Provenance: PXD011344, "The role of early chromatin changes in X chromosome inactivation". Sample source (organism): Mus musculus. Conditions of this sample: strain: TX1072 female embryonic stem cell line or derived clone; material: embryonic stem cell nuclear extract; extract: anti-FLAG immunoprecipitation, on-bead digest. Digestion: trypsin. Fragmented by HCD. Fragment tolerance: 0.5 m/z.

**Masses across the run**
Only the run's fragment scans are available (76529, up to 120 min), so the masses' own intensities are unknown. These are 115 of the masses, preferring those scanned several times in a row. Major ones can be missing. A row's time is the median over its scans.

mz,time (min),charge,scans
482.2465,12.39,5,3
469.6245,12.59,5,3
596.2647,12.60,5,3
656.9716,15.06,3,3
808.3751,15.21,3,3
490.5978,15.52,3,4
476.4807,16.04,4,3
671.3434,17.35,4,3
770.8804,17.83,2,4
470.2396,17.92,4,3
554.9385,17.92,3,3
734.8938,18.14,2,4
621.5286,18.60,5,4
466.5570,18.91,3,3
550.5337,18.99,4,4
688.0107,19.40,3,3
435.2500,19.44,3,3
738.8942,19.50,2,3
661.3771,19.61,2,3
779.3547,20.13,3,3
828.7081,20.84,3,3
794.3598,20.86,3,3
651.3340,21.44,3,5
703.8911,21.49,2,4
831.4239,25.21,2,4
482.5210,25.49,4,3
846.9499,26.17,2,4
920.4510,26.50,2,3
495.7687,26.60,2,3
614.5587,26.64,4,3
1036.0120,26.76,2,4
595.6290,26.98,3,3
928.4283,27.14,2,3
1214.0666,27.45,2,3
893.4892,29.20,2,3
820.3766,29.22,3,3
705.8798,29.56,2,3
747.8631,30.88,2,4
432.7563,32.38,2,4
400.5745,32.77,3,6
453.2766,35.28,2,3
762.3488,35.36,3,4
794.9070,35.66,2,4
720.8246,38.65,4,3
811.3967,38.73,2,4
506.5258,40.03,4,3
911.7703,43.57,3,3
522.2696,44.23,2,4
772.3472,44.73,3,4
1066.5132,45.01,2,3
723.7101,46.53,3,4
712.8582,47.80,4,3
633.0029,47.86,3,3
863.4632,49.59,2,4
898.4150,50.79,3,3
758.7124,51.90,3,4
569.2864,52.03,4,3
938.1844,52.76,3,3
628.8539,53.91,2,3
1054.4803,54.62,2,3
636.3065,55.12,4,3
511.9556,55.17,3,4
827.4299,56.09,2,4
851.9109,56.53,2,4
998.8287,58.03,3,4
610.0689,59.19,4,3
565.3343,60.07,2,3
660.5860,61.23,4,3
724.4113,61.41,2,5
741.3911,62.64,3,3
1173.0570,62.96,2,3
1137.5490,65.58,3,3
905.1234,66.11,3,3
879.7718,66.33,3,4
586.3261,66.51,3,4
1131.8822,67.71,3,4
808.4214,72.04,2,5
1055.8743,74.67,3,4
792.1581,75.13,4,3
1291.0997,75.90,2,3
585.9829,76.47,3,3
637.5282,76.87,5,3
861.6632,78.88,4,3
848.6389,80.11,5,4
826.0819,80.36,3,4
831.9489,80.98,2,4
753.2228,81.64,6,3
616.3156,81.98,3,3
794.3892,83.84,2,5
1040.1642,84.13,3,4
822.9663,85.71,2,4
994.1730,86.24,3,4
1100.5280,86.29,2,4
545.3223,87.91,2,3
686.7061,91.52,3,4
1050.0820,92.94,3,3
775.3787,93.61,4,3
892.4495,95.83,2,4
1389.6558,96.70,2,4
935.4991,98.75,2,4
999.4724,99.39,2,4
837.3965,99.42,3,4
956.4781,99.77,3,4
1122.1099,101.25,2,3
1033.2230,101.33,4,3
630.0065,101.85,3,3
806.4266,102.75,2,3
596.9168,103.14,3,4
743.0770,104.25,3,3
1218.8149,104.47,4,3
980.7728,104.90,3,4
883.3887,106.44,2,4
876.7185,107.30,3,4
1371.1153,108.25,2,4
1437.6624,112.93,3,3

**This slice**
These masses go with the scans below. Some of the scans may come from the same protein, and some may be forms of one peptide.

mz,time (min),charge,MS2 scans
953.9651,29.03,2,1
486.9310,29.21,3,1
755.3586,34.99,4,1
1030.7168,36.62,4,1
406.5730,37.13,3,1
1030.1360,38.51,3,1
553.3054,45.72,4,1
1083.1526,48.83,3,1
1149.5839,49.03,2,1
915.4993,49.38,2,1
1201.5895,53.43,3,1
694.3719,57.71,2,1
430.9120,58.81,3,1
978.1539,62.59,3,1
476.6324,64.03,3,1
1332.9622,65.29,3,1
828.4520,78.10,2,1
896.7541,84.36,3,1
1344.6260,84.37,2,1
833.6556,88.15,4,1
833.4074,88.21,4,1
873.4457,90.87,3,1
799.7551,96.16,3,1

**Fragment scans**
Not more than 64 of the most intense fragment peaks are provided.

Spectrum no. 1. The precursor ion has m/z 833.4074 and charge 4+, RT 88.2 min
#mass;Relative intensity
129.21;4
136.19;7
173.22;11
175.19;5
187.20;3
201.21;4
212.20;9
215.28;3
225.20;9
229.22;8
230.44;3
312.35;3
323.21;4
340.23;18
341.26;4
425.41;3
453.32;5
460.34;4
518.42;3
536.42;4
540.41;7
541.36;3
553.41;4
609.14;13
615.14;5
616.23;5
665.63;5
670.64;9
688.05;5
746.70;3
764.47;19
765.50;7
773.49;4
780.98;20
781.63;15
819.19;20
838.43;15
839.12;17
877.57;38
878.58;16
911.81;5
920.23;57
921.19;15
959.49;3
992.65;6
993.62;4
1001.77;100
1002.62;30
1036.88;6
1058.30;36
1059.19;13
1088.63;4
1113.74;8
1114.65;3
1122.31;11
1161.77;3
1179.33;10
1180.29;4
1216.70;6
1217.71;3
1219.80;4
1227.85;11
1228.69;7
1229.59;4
Interpretation: SHPTILDIPNQLYYDGELQACADVVDRER (confidence 99%)
Source protein: Putative helicase MOV-10 (Mov10, P23249)
Matched peaks: 136.19 -> immonium Y | 175.19 -> y1 | 212.20 -> b4^2 | 225.20 -> b2 | 460.34 -> y3 | 518.42 -> b5-H2O | 536.42 -> b5 | 609.14 -> b11^2 | 665.63 -> b12^2 | 688.05 -> y12^2 | 764.47 -> b7 | 765.50 -> b7 M+1 | 773.49 -> y6 | 780.98 -> y14^2 | 819.19 -> y21^3 or b14-H2O^2 | 838.43 -> y15^2 | 877.57 -> b8 | 878.58 -> b8 M+1 | 920.23 -> y16^2 | 959.49 -> y8 | 1001.77 -> y17^2 | 1058.30 -> y18^2 | 1088.63 -> b10 | 1122.31 -> y19^2 | 1179.33 -> y20^2 | 1216.70 -> b11 | 1217.71 -> b11 M+1 | 1227.85 -> y21^2

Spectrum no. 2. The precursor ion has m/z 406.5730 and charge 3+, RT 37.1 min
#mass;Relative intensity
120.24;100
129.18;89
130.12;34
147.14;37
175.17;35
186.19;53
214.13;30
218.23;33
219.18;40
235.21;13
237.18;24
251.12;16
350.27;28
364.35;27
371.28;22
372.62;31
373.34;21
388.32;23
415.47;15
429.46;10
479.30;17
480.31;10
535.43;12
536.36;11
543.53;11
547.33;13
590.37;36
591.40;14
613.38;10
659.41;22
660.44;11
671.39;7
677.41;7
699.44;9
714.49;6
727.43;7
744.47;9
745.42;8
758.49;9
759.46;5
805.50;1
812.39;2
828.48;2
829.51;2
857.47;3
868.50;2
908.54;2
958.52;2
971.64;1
Interpretation: CERAVSLAKIK (confidence 98%)
Source protein: snRNA-activating protein complex subunit 1 (Snapc1, Q8K0S9)
Matched peaks: 129.18 -> y1-H2O | 147.14 -> y1 | 372.62 -> y10^3 | 388.32 -> y3 | 415.47 -> y8^2 | 659.41 -> y6 | 660.44 -> y6 M+1 | 758.49 -> y7 | 958.52 -> b9

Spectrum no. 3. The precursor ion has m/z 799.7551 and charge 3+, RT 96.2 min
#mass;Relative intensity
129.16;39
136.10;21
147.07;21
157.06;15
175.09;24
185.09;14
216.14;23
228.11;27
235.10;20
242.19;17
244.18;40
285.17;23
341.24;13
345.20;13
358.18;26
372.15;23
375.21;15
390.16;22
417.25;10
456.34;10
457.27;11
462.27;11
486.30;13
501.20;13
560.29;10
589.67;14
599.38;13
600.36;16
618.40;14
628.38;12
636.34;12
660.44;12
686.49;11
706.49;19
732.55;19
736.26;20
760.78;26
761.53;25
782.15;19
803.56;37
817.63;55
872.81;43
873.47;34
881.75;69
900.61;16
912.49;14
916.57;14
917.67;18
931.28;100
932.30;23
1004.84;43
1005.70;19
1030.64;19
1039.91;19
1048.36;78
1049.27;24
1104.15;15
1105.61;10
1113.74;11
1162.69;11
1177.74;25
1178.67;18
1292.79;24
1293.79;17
Interpretation: SSQSFVQLDLDFNLGFLKNPK (confidence 99%)
Source protein: Putative helicase MOV-10 (Mov10, P23249)
Matched peaks: 129.16 -> y1-H2O | 147.07 -> y1 or a2 | 157.06 -> b2-H2O | 175.09 -> b2 | 244.18 -> y2 | 285.17 -> b3-H2O | 341.24 -> y3-NH3 | 358.18 -> y3 | 372.15 -> b4-H2O | 390.16 -> b4 | 486.30 -> y4 | 589.67 -> y10^2 | 599.38 -> y5 | 618.40 -> b6-H2O | 636.34 -> b6 | 732.55 -> b13-H2O^2 | 760.78 -> y13^2 | 803.56 -> y7 | 817.63 -> y14^2 | 881.75 -> y15^2 | 916.57 -> y8 | 931.28 -> y16^2 | 1004.84 -> y17^2 | 1030.64 -> y9 | 1048.36 -> y18^2 | 1105.61 -> b10 | 1177.74 -> y10 | 1178.67 -> y10 M+1 | 1292.79 -> y11 | 1293.79 -> y11 M+1

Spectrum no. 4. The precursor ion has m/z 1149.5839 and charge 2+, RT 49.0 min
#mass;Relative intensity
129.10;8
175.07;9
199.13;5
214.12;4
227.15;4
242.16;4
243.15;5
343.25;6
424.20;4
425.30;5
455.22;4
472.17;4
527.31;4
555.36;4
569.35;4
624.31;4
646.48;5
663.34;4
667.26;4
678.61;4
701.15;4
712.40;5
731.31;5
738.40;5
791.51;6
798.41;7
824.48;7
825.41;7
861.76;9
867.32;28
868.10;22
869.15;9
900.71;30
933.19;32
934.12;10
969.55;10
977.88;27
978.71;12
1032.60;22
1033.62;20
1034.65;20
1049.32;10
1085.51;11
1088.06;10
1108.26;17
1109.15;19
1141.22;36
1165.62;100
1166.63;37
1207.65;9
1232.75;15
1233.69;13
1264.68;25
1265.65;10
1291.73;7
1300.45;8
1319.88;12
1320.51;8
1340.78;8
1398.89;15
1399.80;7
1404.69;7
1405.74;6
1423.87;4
Interpretation: SLPTSSSSSSLVPVSGSGPGPSPAR (confidence 90%)
Source protein: E1A-binding protein p400 (Ep400, Q8CHI8)
Matched peaks: 175.07 -> y1 | 343.25 -> y3 | 527.31 -> y5 | 555.36 -> b6-H2O | 663.34 -> y7-H2O | 738.40 -> y8 | 969.55 -> y11 | 1165.62 -> y13 | 1166.63 -> y13 M+1 | 1264.68 -> y14 | 1265.65 -> y14 M+1 | 1398.89 -> b15-H2O | 1399.80 -> b15-H2O M+1

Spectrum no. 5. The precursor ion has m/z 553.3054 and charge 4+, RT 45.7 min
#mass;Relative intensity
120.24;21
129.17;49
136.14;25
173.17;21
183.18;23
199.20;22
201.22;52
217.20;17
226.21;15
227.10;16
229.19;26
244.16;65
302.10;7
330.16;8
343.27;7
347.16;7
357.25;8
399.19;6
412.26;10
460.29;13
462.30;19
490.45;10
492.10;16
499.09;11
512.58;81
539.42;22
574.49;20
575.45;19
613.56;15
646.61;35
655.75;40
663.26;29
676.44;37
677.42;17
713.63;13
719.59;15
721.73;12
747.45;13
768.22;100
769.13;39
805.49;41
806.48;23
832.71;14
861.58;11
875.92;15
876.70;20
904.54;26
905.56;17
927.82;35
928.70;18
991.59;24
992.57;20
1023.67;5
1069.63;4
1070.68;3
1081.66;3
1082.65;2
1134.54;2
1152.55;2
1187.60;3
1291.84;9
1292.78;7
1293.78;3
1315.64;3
Interpretation: LDQCSEPLVRPSAFKPVVPK (confidence 99%)
Source protein: Leucine zipper putative tumor suppressor 3 (Lzts3, A2AHG0)
Matched peaks: 120.24 -> immonium F | 129.17 -> y1-H2O | 201.22 -> a2 | 226.21 -> y2-H2O | 227.10 -> y2-NH3 | 229.19 -> b2 | 244.16 -> y2 | 343.27 -> y3 | 357.25 -> b3 | 460.29 -> b4 | 512.58 -> y14^3 | 539.42 -> y5 | 613.56 -> y11^2 | 663.26 -> y12^2 or b12^2 | 676.44 -> b6 | 677.42 -> b6 M+1 | 719.59 -> y13^2 | 768.22 -> y14^2 | 832.71 -> y15^2 | 875.92 -> y16^2 or b16-H2O^2 | 927.82 -> y17^2 | 991.59 -> y18^2 | 1023.67 -> b19-H2O^2 | 1069.63 -> y10 | 1070.68 -> y10 M+1

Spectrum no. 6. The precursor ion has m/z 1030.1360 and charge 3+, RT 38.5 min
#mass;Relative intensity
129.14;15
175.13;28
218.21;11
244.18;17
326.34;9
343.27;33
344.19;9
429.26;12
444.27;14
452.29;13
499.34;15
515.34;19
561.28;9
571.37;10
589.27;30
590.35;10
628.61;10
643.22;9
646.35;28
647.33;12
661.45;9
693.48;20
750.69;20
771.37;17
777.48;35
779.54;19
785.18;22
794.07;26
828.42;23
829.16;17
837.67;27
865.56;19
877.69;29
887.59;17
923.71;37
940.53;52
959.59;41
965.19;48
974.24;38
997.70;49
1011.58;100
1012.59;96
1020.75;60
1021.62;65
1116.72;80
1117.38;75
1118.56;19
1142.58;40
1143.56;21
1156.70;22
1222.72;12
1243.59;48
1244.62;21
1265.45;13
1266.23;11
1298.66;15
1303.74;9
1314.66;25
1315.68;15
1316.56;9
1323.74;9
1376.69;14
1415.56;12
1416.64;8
Interpretation: DKAHHPLSGSPEENSSTATMAYMMATPAR (confidence 99%)
Source protein: Rho GTPase-activating protein 32 (Arhgap32, Q811P8)
Matched peaks: 175.13 -> y1 | 244.18 -> b2 | 343.27 -> y3 | 444.27 -> y4 | 452.29 -> b4 | 515.34 -> y5 | 571.37 -> b5-H2O | 589.27 -> b5 | 590.35 -> b5 M+1 | 646.35 -> y6 | 647.33 -> y6 M+1 | 693.48 -> b13^2 or b20^3 | 750.69 -> b14^2 | 777.48 -> y7 | 794.07 -> b15^2 | 828.42 -> b16-H2O^2 | 837.67 -> b16^2 | 923.71 -> b18^2 | 940.53 -> y8 | 965.19 -> b19-H2O^2 | 974.24 -> b19^2 | 1011.58 -> y9 | 1142.58 -> y10 | 1143.56 -> y10 M+1 | 1156.70 -> b22^2 | 1243.59 -> y11 | 1244.62 -> y11 M+1 | 1314.66 -> y12 | 1315.68 -> y12 M+1 | 1415.56 -> y13 | 1416.64 -> y13 M+1

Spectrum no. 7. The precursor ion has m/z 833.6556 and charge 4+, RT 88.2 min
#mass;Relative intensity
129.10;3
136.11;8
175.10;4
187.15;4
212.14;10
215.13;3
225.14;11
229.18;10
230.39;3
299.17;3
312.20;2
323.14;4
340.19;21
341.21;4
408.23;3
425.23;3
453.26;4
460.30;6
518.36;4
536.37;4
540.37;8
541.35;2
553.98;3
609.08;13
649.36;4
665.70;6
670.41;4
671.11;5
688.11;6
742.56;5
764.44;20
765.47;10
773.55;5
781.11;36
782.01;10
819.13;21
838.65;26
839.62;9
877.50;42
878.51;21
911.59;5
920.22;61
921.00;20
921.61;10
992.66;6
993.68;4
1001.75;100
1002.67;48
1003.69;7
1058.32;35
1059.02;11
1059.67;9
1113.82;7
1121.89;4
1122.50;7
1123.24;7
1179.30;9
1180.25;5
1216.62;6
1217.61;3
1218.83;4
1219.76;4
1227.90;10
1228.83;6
Interpretation: SHPTILDIPNQLYYDGELQ[+0.9840]ACADVVDRER (confidence 40%) or SHPTILDIPNQ[+0.9840]LYYDGELQACADVVDRER (confidence 20%) or SHPTILDIPNQLYYDGELQACADVVDRER as its M+1 isotope (confidence 15%) or SHPTILDIPN[+0.9840]QLYYDGELQACADVVDRER (confidence 10%)
Source protein: Putative helicase MOV-10 (Mov10, P23249)
Matched peaks, taking the likeliest candidate: 136.11 -> immonium Y | 175.10 -> y1 | 212.14 -> b4^2 | 225.14 -> b2 | 460.30 -> y3 | 518.36 -> b5-H2O | 536.37 -> b5 | 609.08 -> b11^2 | 649.36 -> b6 | 764.44 -> b7 | 765.47 -> b7 M+1 | 773.55 -> y6 | 781.11 -> y14^2 or y20-H2O^3 | 819.13 -> y21^3 | 877.50 -> b8 | 878.51 -> b8 M+1 | 920.22 -> y16^2 | 1001.75 -> y17^2 | 1058.32 -> y18^2 | 1122.50 -> y19^2 | 1216.62 -> b11 | 1217.61 -> b11 M+1 | 1227.90 -> y21^2

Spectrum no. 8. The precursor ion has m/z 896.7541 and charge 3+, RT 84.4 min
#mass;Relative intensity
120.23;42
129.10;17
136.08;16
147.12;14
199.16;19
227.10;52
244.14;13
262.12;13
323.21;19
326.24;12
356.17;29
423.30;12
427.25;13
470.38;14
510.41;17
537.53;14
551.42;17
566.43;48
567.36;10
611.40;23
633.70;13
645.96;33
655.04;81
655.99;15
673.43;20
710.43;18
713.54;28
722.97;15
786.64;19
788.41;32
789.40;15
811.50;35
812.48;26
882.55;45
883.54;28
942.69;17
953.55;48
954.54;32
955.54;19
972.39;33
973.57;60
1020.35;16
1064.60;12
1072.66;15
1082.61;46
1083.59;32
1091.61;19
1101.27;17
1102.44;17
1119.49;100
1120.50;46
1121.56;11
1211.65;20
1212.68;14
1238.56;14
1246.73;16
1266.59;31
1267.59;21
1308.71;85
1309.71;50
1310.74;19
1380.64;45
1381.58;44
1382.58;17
Interpretation: DEREGNSPSFFNPEEAATVTSYLK (confidence 99%)
Source protein: Putative helicase MOV-10 (Mov10, P23249)
Matched peaks: 120.23 -> immonium F | 129.10 -> y1-H2O | 136.08 -> immonium Y | 147.12 -> y1 | 227.10 -> b2-H2O | 423.30 -> y3 | 510.41 -> y4 | 611.40 -> y5 | 655.04 -> y12^2 | 710.43 -> y6 | 788.41 -> b7 | 789.40 -> b7 M+1 | 811.50 -> y7 | 882.55 -> y8 | 883.54 -> y8 M+1 | 953.55 -> y9 | 954.54 -> y9 M+1 | 972.39 -> b9 | 1064.60 -> y10-H2O | 1082.61 -> y10 | 1083.59 -> y10 M+1 | 1119.49 -> b10 | 1120.50 -> b10 M+1 | 1211.65 -> y11 | 1212.68 -> y11 M+1 | 1238.56 -> a11 | 1266.59 -> b11 | 1267.59 -> b11 M+1 | 1308.71 -> y12 | 1309.71 -> y12 M+1 | 1380.64 -> b12 | 1381.58 -> b12 M+1

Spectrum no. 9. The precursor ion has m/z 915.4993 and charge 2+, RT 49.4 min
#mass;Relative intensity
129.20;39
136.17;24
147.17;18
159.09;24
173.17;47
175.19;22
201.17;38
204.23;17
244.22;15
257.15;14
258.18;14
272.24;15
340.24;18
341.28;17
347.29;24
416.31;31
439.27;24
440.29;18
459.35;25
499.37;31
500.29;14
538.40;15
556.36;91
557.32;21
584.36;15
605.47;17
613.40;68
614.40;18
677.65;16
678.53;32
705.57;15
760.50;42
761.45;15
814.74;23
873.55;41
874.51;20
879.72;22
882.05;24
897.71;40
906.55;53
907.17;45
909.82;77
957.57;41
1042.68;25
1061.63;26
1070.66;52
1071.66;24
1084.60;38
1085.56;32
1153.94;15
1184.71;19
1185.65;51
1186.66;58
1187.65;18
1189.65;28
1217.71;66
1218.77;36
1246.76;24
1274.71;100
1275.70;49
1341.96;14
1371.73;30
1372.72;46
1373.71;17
Interpretation: GTTRPAPYIIFGPPGTGK (confidence 99%)
Source protein: Putative helicase MOV-10 (Mov10, P23249)
Matched peaks: 129.20 -> y1-H2O | 136.17 -> immonium Y | 147.17 -> y1 | 159.09 -> b2 | 204.23 -> y2 | 416.31 -> b4 | 459.35 -> y5 | 538.40 -> y6-H2O | 556.36 -> y6 | 557.32 -> y6 M+1 | 584.36 -> b6 | 613.40 -> y7 | 614.40 -> y7 M+1 | 760.50 -> y8 | 761.45 -> y8 M+1 | 873.55 -> y9 | 874.51 -> y9 M+1 | 906.55 -> parent-H2O^2 | 957.57 -> b9 | 1042.68 -> a10 | 1070.66 -> b10 | 1071.66 -> b10 M+1 | 1217.71 -> b11 | 1218.77 -> b11 M+1 | 1246.76 -> y12 | 1274.71 -> b12 | 1275.70 -> b12 M+1 | 1371.73 -> b13

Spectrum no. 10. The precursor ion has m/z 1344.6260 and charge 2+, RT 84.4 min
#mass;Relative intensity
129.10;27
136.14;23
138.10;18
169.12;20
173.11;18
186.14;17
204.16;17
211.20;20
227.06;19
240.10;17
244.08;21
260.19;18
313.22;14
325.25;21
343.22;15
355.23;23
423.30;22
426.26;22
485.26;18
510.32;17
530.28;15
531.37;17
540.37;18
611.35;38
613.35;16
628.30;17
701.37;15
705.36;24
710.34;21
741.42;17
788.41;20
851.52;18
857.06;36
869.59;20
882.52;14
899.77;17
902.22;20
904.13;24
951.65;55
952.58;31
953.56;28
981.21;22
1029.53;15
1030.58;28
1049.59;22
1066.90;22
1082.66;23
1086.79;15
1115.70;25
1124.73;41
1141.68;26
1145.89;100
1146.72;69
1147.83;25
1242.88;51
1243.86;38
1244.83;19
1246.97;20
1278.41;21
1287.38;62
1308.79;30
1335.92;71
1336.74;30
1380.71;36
Same neutral mass as scan 8, at another charge and at about the same time. Shared peaks include scan 8's y3, y4, y5, y6, y8, y9, y10 and y12.
Interpretation: DEREGNSPSFFNPEEAATVTSYLK (confidence 99%)
Source protein: Putative helicase MOV-10 (Mov10, P23249)
Matched peaks: 129.10 -> y1-H2O | 136.14 -> immonium Y | 227.06 -> b2-H2O | 260.19 -> y2 | 423.30 -> y3 | 510.32 -> y4 | 530.28 -> b4 | 611.35 -> y5 | 701.37 -> b6 | 710.34 -> y6 | 788.41 -> b7 | 882.52 -> y8 | 904.13 -> b16^2 | 953.56 -> y9 | 1082.66 -> y10 | 1287.38 -> y23^2 | 1308.79 -> y12 | 1335.92 -> parent-H2O^2 | 1380.71 -> b12

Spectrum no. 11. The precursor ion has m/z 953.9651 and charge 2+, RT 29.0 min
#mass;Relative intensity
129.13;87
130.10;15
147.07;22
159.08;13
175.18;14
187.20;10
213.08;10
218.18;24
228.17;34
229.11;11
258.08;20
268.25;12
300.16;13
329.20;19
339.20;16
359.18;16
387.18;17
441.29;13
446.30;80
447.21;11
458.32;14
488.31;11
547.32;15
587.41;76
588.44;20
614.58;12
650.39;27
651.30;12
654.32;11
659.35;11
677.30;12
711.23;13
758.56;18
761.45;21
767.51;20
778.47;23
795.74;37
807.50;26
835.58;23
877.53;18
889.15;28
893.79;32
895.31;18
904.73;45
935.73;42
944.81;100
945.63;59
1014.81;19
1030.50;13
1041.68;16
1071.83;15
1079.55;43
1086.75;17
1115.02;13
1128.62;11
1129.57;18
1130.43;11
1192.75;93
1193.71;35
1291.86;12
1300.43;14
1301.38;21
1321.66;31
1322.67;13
Interpretation: VKTEQELDSVQCTPMAK (confidence 99%)
Source protein: Nucleus accumbens-associated protein 1 (Nacc1, Q7TSZ8)
Matched peaks: 129.13 -> y1-H2O | 147.07 -> y1 | 218.18 -> y2 | 228.17 -> b2 | 329.20 -> b3 | 441.29 -> b4-NH3 | 446.30 -> y4 | 447.21 -> y4 M+1 | 458.32 -> b4 | 547.32 -> y5 | 650.39 -> y6 | 651.30 -> y6 M+1 | 761.45 -> y7-NH3 | 778.47 -> y7 | 877.53 -> y8 | 904.73 -> y16^2 | 944.81 -> parent-H2O^2 | 1030.50 -> b9 | 1079.55 -> y10 | 1129.57 -> b10 | 1130.43 -> b10 M+1 | 1192.75 -> y11 | 1193.71 -> y11 M+1 | 1321.66 -> y12 | 1322.67 -> y12 M+1

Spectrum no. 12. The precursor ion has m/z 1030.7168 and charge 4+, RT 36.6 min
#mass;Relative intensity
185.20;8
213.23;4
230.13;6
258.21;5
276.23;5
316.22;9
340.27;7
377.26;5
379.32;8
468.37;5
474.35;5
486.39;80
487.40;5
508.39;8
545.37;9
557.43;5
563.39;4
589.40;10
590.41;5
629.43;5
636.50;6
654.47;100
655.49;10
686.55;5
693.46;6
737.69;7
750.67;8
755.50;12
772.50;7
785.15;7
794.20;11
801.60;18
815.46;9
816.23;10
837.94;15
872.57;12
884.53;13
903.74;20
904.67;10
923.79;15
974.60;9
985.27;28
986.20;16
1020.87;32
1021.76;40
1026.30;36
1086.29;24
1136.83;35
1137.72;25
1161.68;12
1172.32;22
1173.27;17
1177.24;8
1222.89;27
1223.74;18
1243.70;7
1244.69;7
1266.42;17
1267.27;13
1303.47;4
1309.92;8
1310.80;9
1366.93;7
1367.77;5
Interpretation: DKAHHPLSGSPEENSSTATMAYMMATPARAEPSN[+0.9840]SEASR as its M+2 isotope (confidence 50%) or DKAHHPLSGSPEEN[+0.9840]SSTATMAYMMATPARAEPSNSEASR as its M+2 isotope (confidence 25%) or DKAHHPLSGSPEENSSTATMAYMMATPARAEPSNSEASR as its M+3 isotope (confidence 10%)
The extra dalton could be deamidation or an isotope peak.
Source protein: Rho GTPase-activating protein 32 (Arhgap32, Q811P8)
Matched peaks, taking the likeliest candidate: 316.22 -> y3-NH3 | 589.40 -> b5 | 590.41 -> b5 M+1 | 737.69 -> y14^2 | 750.67 -> b14^2 | 794.20 -> b15^2 | 923.79 -> b18^2 | 1020.87 -> y19^2 | 1086.29 -> y20^2 | 1136.83 -> y21^2 | 1177.24 -> y34^3 | 1222.89 -> y23^2 or y35^3 | 1266.42 -> y24^2

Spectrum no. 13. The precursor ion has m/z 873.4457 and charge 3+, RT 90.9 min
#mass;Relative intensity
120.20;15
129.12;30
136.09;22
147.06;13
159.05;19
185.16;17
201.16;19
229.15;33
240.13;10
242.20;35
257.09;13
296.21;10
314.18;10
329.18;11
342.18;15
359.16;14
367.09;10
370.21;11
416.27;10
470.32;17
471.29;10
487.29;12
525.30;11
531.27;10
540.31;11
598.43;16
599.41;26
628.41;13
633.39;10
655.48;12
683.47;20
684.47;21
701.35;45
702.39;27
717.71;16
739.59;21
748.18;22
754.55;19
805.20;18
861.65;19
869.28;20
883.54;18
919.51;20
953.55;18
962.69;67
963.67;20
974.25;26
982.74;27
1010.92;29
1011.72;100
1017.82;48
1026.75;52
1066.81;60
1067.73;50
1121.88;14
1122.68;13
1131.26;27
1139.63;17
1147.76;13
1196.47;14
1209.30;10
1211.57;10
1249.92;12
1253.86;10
Interpretation: LDLQQGQDLLQGLSKLS[+79.9663]PSTSGPR (confidence 95%)
Source protein: Putative helicase MOV-10 (Mov10, P23249)
Matched peaks: 201.16 -> a2 | 229.15 -> b2 | 314.18 -> a3 | 329.18 -> y3 | 342.18 -> b3 | 416.27 -> y4 | 470.32 -> b4 | 598.43 -> b5 | 701.35 -> y7 | 702.39 -> y7 M+1 | 748.18 -> y14^2 | 883.54 -> y9-H3PO4 | 982.74 -> y18^2 | 1010.92 -> y19^2 | 1196.47 -> y11

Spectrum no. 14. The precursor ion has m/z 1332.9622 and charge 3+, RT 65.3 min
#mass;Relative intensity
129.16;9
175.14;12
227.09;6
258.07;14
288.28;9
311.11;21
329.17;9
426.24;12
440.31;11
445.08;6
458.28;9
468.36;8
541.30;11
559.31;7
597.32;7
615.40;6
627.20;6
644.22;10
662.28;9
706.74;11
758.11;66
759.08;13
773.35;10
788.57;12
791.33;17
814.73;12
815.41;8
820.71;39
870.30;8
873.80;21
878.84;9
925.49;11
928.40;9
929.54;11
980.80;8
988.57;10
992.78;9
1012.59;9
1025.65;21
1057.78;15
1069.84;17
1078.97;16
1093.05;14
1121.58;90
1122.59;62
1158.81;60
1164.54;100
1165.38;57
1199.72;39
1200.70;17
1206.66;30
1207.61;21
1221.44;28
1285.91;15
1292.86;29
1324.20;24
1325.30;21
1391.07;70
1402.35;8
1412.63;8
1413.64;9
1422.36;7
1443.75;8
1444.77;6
Interpretation: EAQETCEPEAQPLEQGAAEEVELPGTEERPVLSSQSK as its M+1 isotope (confidence 85%)
Source protein: Rho GTPase-activating protein 32 (Arhgap32, Q811P8)
Matched peaks: 129.16 -> y1-H2O | 311.11 -> b3-H2O | 329.17 -> b3 | 440.31 -> b4-H2O | 458.28 -> b4 | 541.30 -> b5-H2O | 559.31 -> b5 | 644.22 -> b6-H2O | 662.28 -> b6 | 758.11 -> y14^2 | 773.35 -> b7-H2O | 791.33 -> b7 | 814.73 -> y23^3 or y15^2 | 870.30 -> b8-H2O | 928.40 -> y17^2 | 1057.78 -> y19^2 | 1093.05 -> y20^2 | 1221.44 -> y23^2 | 1285.91 -> y24^2 | 1391.07 -> y26^2

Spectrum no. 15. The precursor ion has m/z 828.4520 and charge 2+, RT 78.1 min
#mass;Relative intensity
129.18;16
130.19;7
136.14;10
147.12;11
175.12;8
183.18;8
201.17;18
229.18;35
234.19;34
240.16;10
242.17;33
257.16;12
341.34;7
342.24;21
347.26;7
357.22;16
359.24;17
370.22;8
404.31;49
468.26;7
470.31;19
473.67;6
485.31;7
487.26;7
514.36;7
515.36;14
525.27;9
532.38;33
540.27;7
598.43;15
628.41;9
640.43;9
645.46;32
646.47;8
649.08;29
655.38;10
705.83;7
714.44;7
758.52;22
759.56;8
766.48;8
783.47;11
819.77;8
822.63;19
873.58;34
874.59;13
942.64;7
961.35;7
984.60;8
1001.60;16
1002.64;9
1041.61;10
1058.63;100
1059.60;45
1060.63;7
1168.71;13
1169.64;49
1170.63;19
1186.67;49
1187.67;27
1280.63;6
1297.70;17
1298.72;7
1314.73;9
Relative to scan 13, this peptide measures about 962.43 Da lighter. Shared peaks include that scan's b2, b3, b4 and b5. Moved by the same mass: scan 13's y11 to 234.19 (y2 here).
Interpretation: LDLQQGQDLLQGLSK (confidence 99%)
Source protein: Putative helicase MOV-10 (Mov10, P23249)
Matched peaks: 129.18 -> y1-H2O | 147.12 -> y1 | 201.17 -> a2 | 229.18 -> b2 | 234.19 -> y2 | 342.24 -> b3 | 347.26 -> y3 | 404.31 -> y4 | 470.31 -> b4 | 514.36 -> y5-H2O | 515.36 -> y5-NH3 | 532.38 -> y5 | 598.43 -> b5 | 628.41 -> y6-NH3 | 645.46 -> y6 | 646.47 -> y6 M+1 | 649.08 -> y12-H2O^2 | 655.38 -> b6 | 714.44 -> y13^2 | 758.52 -> y7 | 759.56 -> y7 M+1 | 766.48 -> b7-NH3 | 783.47 -> b7 | 873.58 -> y8 | 874.59 -> y8 M+1 | 984.60 -> y9-NH3 | 1001.60 -> y9 | 1002.64 -> y9 M+1 | 1041.61 -> y10-NH3 | 1058.63 -> y10 | 1059.60 -> y10 M+1 | 1168.71 -> y11-H2O | 1169.64 -> y11-NH3 | 1170.63 -> y11-NH3 M+1 | 1186.67 -> y11 | 1187.67 -> y11 M+1 | 1297.70 -> y12-NH3 | 1298.72 -> y12-NH3 M+1 | 1314.73 -> y12

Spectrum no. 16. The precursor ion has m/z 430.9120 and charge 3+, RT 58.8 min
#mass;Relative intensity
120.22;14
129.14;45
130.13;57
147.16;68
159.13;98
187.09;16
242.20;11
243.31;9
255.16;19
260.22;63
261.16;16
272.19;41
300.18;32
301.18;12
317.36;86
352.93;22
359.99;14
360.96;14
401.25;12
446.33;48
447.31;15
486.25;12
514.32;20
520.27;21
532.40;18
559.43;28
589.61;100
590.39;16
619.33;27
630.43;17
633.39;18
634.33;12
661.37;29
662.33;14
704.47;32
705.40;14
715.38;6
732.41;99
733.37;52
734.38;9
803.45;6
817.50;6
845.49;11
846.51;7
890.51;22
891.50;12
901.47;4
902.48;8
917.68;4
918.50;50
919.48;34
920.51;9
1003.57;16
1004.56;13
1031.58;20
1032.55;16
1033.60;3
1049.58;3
Interpretation: IDREFALWLK (confidence 90%) or KMGKESIAWLK (confidence 5%)
The fragments do not clearly separate these candidates.
Matched peaks, taking the likeliest candidate: 120.22 -> immonium F | 129.14 -> y1-H2O | 147.16 -> y1 | 159.13 -> immonium W | 242.20 -> y2-H2O | 260.22 -> y2 | 446.33 -> y3 | 447.31 -> y3 M+1 | 514.32 -> b4 | 559.43 -> y4 | 589.61 -> y9^2 | 630.43 -> y5 | 661.37 -> b5 | 662.33 -> b5 M+1 | 715.38 -> b6-NH3 | 732.41 -> b6 | 733.37 -> b6 M+1 | 817.50 -> a7 | 845.49 -> b7 | 846.51 -> b7 M+1 | 1031.58 -> b8 | 1032.55 -> b8 M+1

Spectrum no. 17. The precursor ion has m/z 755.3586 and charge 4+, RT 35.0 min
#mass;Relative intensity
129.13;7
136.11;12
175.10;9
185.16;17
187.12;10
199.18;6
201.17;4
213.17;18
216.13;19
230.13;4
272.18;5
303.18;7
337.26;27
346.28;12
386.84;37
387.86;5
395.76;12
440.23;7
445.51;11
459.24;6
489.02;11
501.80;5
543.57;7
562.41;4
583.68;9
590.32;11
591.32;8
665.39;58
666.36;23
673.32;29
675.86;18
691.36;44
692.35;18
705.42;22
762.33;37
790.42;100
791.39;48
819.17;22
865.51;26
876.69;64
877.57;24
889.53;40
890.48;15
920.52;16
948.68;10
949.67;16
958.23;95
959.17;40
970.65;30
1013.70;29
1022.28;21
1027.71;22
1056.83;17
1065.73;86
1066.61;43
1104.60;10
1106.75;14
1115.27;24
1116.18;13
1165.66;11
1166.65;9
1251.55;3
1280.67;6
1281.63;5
Interpretation: RQSSMTVVSQYDNLEDYHSLPQHQR (confidence 99%)
Source protein: Rho GTPase-activating protein 32 (Arhgap32, Q811P8)
Matched peaks: 129.13 -> a1 | 136.11 -> immonium Y | 175.10 -> y1 | 230.13 -> b4^2 | 303.18 -> y2 | 346.28 -> b6^2 | 395.76 -> b7^2 | 440.23 -> y3 | 445.51 -> b8^2 | 459.24 -> b4 | 489.02 -> b9^2 | 501.80 -> y8^2 | 562.41 -> a5 | 590.32 -> b5 | 665.39 -> y5 | 666.36 -> y5 M+1 | 673.32 -> b6-H2O | 691.36 -> b6 | 692.35 -> b6 M+1 | 705.42 -> y11^2 | 762.33 -> y12^2 | 790.42 -> b7 | 791.39 -> b7 M+1 | 819.17 -> y13^2 | 865.51 -> y7 | 876.69 -> y14^2 | 889.53 -> b8 | 890.48 -> b8 M+1 | 958.23 -> y15^2 | 1022.28 -> y16^2 | 1065.73 -> y17^2 | 1104.60 -> b10 | 1115.27 -> y18^2 | 1165.66 -> y9 | 1166.65 -> y9 M+1

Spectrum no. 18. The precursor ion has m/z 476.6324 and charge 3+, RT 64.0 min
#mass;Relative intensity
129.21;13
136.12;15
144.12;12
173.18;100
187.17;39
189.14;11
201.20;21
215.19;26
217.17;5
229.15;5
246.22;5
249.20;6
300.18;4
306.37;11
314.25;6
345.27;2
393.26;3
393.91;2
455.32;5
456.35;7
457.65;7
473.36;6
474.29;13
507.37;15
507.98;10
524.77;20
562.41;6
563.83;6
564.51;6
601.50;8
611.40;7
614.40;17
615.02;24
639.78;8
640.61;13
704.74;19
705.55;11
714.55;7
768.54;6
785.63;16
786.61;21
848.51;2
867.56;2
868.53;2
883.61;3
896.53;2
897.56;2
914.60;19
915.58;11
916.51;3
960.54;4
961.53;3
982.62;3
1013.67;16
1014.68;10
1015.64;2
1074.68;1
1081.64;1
Interpretation: TVTLVEAIKQVVK (confidence 99%)
Source protein: Putative helicase MOV-10 (Mov10, P23249)
Matched peaks: 129.21 -> y1-H2O | 173.18 -> a2 | 201.20 -> b2 | 229.15 -> y2-NH3 | 246.22 -> y2 | 345.27 -> y3 | 393.26 -> y7^2 | 455.32 -> y4-H2O | 456.35 -> y4-NH3 | 473.36 -> y4 | 507.37 -> y9^2 | 563.83 -> y10^2 | 601.50 -> y5 | 614.40 -> y11^2 | 768.54 -> y7-NH3 | 785.63 -> y7 | 914.60 -> y8 | 915.58 -> y8 M+1 | 1013.67 -> y9 | 1014.68 -> y9 M+1

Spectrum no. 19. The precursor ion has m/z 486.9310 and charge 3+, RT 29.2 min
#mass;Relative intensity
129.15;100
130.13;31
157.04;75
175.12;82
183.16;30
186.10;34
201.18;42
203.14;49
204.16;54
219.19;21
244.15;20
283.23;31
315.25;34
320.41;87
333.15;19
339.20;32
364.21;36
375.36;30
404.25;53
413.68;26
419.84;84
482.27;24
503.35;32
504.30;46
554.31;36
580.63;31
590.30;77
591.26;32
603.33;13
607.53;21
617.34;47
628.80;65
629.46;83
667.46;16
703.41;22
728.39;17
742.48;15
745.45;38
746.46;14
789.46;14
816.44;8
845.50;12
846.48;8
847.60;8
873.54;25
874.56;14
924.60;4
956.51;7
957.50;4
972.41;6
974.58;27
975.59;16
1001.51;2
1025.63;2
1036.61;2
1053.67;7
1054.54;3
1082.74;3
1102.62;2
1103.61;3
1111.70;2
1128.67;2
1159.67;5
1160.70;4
Interpretation: SDPGKTGLLSVAEGK (confidence 99%)
Source protein: Rho GTPase-activating protein 32 (Arhgap32, Q811P8)
Matched peaks: 129.15 -> y1-H2O | 175.12 -> a2 | 186.10 -> y2-H2O | 203.14 -> b2 | 204.16 -> y2 | 333.15 -> y3 | 339.20 -> b4-H2O | 404.25 -> y4 | 419.84 -> y13^3 | 503.35 -> y5 | 580.63 -> y12^2 | 590.30 -> y6 | 591.26 -> y6 M+1 | 628.80 -> y13^2 or b13^2 | 703.41 -> y7 | 728.39 -> a8 | 816.44 -> y8 | 873.54 -> y9 | 874.56 -> y9 M+1 | 956.51 -> b10 | 974.58 -> y10 | 975.59 -> y10 M+1 | 1102.62 -> y11 | 1159.67 -> y12 | 1160.70 -> y12 M+1

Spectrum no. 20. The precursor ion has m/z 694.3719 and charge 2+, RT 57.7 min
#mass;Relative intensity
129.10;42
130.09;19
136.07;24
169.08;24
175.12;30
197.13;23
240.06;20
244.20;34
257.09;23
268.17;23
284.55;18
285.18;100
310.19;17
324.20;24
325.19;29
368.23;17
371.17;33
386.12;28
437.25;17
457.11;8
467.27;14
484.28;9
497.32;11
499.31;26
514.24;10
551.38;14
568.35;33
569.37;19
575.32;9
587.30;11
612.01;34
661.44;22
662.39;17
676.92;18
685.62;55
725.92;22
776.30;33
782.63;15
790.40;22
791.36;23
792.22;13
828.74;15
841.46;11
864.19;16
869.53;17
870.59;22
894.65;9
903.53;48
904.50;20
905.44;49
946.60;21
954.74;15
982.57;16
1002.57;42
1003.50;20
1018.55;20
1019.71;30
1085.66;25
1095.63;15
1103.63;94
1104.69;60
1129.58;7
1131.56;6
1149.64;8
Interpretation: FHTVIEFPLER (confidence 99%)
Source protein: Rho GTPase-activating protein 32 (Arhgap32, Q811P8)
Matched peaks: 175.12 -> y1 | 257.09 -> a2 | 285.18 -> b2 | 368.23 -> b3-H2O | 386.12 -> b3 | 467.27 -> b4-H2O | 497.32 -> y4-NH3 | 514.24 -> y4 | 661.44 -> y5 | 685.62 -> parent-H2O^2 | 790.40 -> y6 | 903.53 -> y7 | 904.50 -> y7 M+1 | 1002.57 -> y8 | 1003.50 -> y8 M+1 | 1085.66 -> y9-H2O | 1103.63 -> y9 | 1104.69 -> y9 M+1

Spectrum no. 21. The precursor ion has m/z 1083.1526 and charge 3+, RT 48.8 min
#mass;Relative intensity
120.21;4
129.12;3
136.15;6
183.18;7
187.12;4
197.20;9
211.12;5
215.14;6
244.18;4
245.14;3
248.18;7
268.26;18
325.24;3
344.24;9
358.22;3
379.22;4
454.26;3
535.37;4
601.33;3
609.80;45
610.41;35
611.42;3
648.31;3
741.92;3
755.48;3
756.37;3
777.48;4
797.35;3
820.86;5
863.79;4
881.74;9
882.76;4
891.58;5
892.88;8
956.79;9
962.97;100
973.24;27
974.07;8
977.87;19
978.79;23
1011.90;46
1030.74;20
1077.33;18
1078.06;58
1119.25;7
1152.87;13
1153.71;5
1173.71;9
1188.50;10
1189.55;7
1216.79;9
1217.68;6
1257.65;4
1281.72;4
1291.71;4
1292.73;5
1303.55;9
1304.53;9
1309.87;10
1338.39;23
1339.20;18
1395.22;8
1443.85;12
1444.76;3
Interpretation: ITFPLGGESGTSQSEDSASSSSEDIEERDTK as its M+1 isotope (confidence 80%) or ITFPLGGESGTSQ[+0.9840]SEDSASSSSEDIEERDTK (confidence 5%)
The extra dalton could be deamidation or an isotope peak.
Source protein: NKAP domain containing 1 (Nkapd1, E9PUQ3)
Matched peaks, taking the likeliest candidate: 120.21 -> immonium F | 129.12 -> y1-H2O | 187.12 -> a2 | 197.20 -> b2-H2O | 215.14 -> b2 | 248.18 -> y2 | 344.24 -> b3-H2O | 601.33 -> a6 | 648.31 -> y5 | 741.92 -> y13^2 | 797.35 -> b8-H2O | 820.86 -> y15^2 | 977.87 -> y18-NH3^2 or y18-H2O^2 | 1011.90 -> y29^3 | 1216.79 -> y23^2 | 1257.65 -> b13-H2O | 1309.87 -> y25^2 | 1338.39 -> y26^2

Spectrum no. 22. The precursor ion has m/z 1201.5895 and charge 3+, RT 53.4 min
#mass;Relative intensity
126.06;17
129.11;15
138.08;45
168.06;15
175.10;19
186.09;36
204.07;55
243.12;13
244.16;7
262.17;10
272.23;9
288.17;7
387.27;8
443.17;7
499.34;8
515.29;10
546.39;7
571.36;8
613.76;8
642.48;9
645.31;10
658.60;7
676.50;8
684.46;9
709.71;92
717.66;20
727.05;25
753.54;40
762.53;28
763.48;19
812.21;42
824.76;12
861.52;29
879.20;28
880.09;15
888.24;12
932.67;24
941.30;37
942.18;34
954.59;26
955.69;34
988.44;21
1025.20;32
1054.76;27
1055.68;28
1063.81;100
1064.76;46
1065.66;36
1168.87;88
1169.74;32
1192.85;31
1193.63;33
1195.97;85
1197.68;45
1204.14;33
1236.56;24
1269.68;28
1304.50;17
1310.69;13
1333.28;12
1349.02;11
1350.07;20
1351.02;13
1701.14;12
Interpretation: RPGASQAGCTSYGDTAVVPSEEKLPSSYSSLTLDK as its M+1 isotope (confidence 90%)
Source protein: Rho GTPase-activating protein 32 (Arhgap32, Q811P8)
Matched peaks: 129.11 -> a1 or y1-H2O | 262.17 -> y2 | 571.36 -> y5-H2O | 658.60 -> y6-H2O | 676.50 -> y6 or b14^2 | 717.66 -> y20^3 | 727.05 -> b15^2 | 762.53 -> b16^2 | 812.21 -> b17^2 | 861.52 -> b18^2 | 941.30 -> y17^2 | 988.44 -> a11 | 1197.68 -> y11 | 1236.56 -> b13 | 1310.69 -> y12

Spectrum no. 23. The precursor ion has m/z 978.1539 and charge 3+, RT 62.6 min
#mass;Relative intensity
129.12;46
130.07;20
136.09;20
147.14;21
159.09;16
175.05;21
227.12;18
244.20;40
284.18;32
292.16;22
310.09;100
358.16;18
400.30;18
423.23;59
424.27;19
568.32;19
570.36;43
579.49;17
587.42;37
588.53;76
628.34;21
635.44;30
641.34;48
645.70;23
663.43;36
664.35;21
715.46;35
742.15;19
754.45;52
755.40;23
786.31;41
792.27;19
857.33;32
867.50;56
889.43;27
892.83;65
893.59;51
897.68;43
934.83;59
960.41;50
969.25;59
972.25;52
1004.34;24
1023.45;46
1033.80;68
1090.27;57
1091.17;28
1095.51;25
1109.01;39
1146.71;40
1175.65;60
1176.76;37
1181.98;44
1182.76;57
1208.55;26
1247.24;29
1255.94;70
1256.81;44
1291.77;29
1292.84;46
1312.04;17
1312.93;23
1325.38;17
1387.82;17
Interpretation: GDHLFALLSSETQQDDPVTYKGFVHK (confidence 90%)
Source protein: Putative helicase MOV-10 (Mov10, P23249)
Matched peaks: 129.12 -> y1-H2O | 136.09 -> immonium Y | 147.14 -> y1 | 284.18 -> y2 | 292.16 -> b3-H2O | 310.09 -> b3 | 358.16 -> y6^2 | 423.23 -> b4 | 424.27 -> b4 M+1 | 570.36 -> b5 | 587.42 -> y5 | 588.53 -> y15^3 or y10^2 | 641.34 -> b6 | 715.46 -> y6 | 754.45 -> b7 | 755.40 -> b7 M+1 | 867.50 -> b8 | 972.25 -> parent-H2O^3 | 1033.80 -> y18^2 | 1090.27 -> y19^2 | 1146.71 -> y20^2 | 1175.65 -> y10 | 1176.76 -> y10 M+1 | 1181.98 -> y21^2 | 1255.94 -> y22^2 | 1312.04 -> y23^2 | 1325.38 -> b24^2 | 1387.82 -> y12-H2O

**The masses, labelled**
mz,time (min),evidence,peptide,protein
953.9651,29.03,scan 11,VKTEQELDSVQCTPMAK,Nacc1
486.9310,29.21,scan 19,SDPGKTGLLSVAEGK,Arhgap32
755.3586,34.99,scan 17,RQSSMTVVSQYDNLEDYHSLPQHQR,Arhgap32
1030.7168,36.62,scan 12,DKAHHPLSGSPEENSSTATMAYMMATPARAEPSN[+0.9840]SEASR as its M+2 isotope (uncertain),Arhgap32
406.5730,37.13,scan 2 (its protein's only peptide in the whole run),CERAVSLAKIK,Snapc1 (rests on one peptide)
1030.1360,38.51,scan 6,DKAHHPLSGSPEENSSTATMAYMMATPAR,Arhgap32
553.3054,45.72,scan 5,LDQCSEPLVRPSAFKPVVPK,Lzts3
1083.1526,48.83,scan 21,ITFPLGGESGTSQSEDSASSSSEDIEERDTK as its M+1 isotope (uncertain),Nkapd1
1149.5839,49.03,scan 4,SLPTSSSSSSLVPVSGSGPGPSPAR,Ep400
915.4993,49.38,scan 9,GTTRPAPYIIFGPPGTGK,Mov10
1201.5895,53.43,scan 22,RPGASQAGCTSYGDTAVVPSEEKLPSSYSSLTLDK as its M+1 isotope,Arhgap32
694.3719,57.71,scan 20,FHTVIEFPLER,Arhgap32
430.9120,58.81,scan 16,IDREFALWLK,-
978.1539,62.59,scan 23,GDHLFALLSSETQQDDPVTYKGFVHK,Mov10
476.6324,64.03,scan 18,TVTLVEAIKQVVK,Mov10
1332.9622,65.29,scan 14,EAQETCEPEAQPLEQGAAEEVELPGTEERPVLSSQSK as its M+1 isotope,Arhgap32
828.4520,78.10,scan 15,LDLQQGQDLLQGLSK,Mov10
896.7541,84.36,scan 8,DEREGNSPSFFNPEEAATVTSYLK,Mov10
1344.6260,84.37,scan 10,DEREGNSPSFFNPEEAATVTSYLK,Mov10
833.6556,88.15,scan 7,SHPTILDIPNQLYYDGELQ[+0.9840]ACADVVDRER (modification uncertain),Mov10
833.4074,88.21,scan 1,SHPTILDIPNQLYYDGELQACADVVDRER,Mov10
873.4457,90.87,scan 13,LDLQQGQDLLQGLSKLS[+79.9663]PSTSGPR,Mov10
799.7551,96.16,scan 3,SSQSFVQLDLDFNLGFLKNPK,Mov10

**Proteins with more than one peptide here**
- Scans 1, 3, 7, 8, 9, 10, 13, 15, 18 and 23: 8 peptides of Putative helicase MOV-10 (Mov10, P23249). These scans cover residues 395-420, 514-544, 735-763, 786-809, 884-904 and 954-977 of its 1004 residues.
- Scans 6, 12, 14, 17, 19, 20 and 22: 7 peptides of Rho GTPase-activating protein 32 (Arhgap32, Q811P8). These scans cover residues 635-645, 967-1003, 1063-1097, 1246-1284, 1799-1813 and 2015-2039 of its 2089 residues.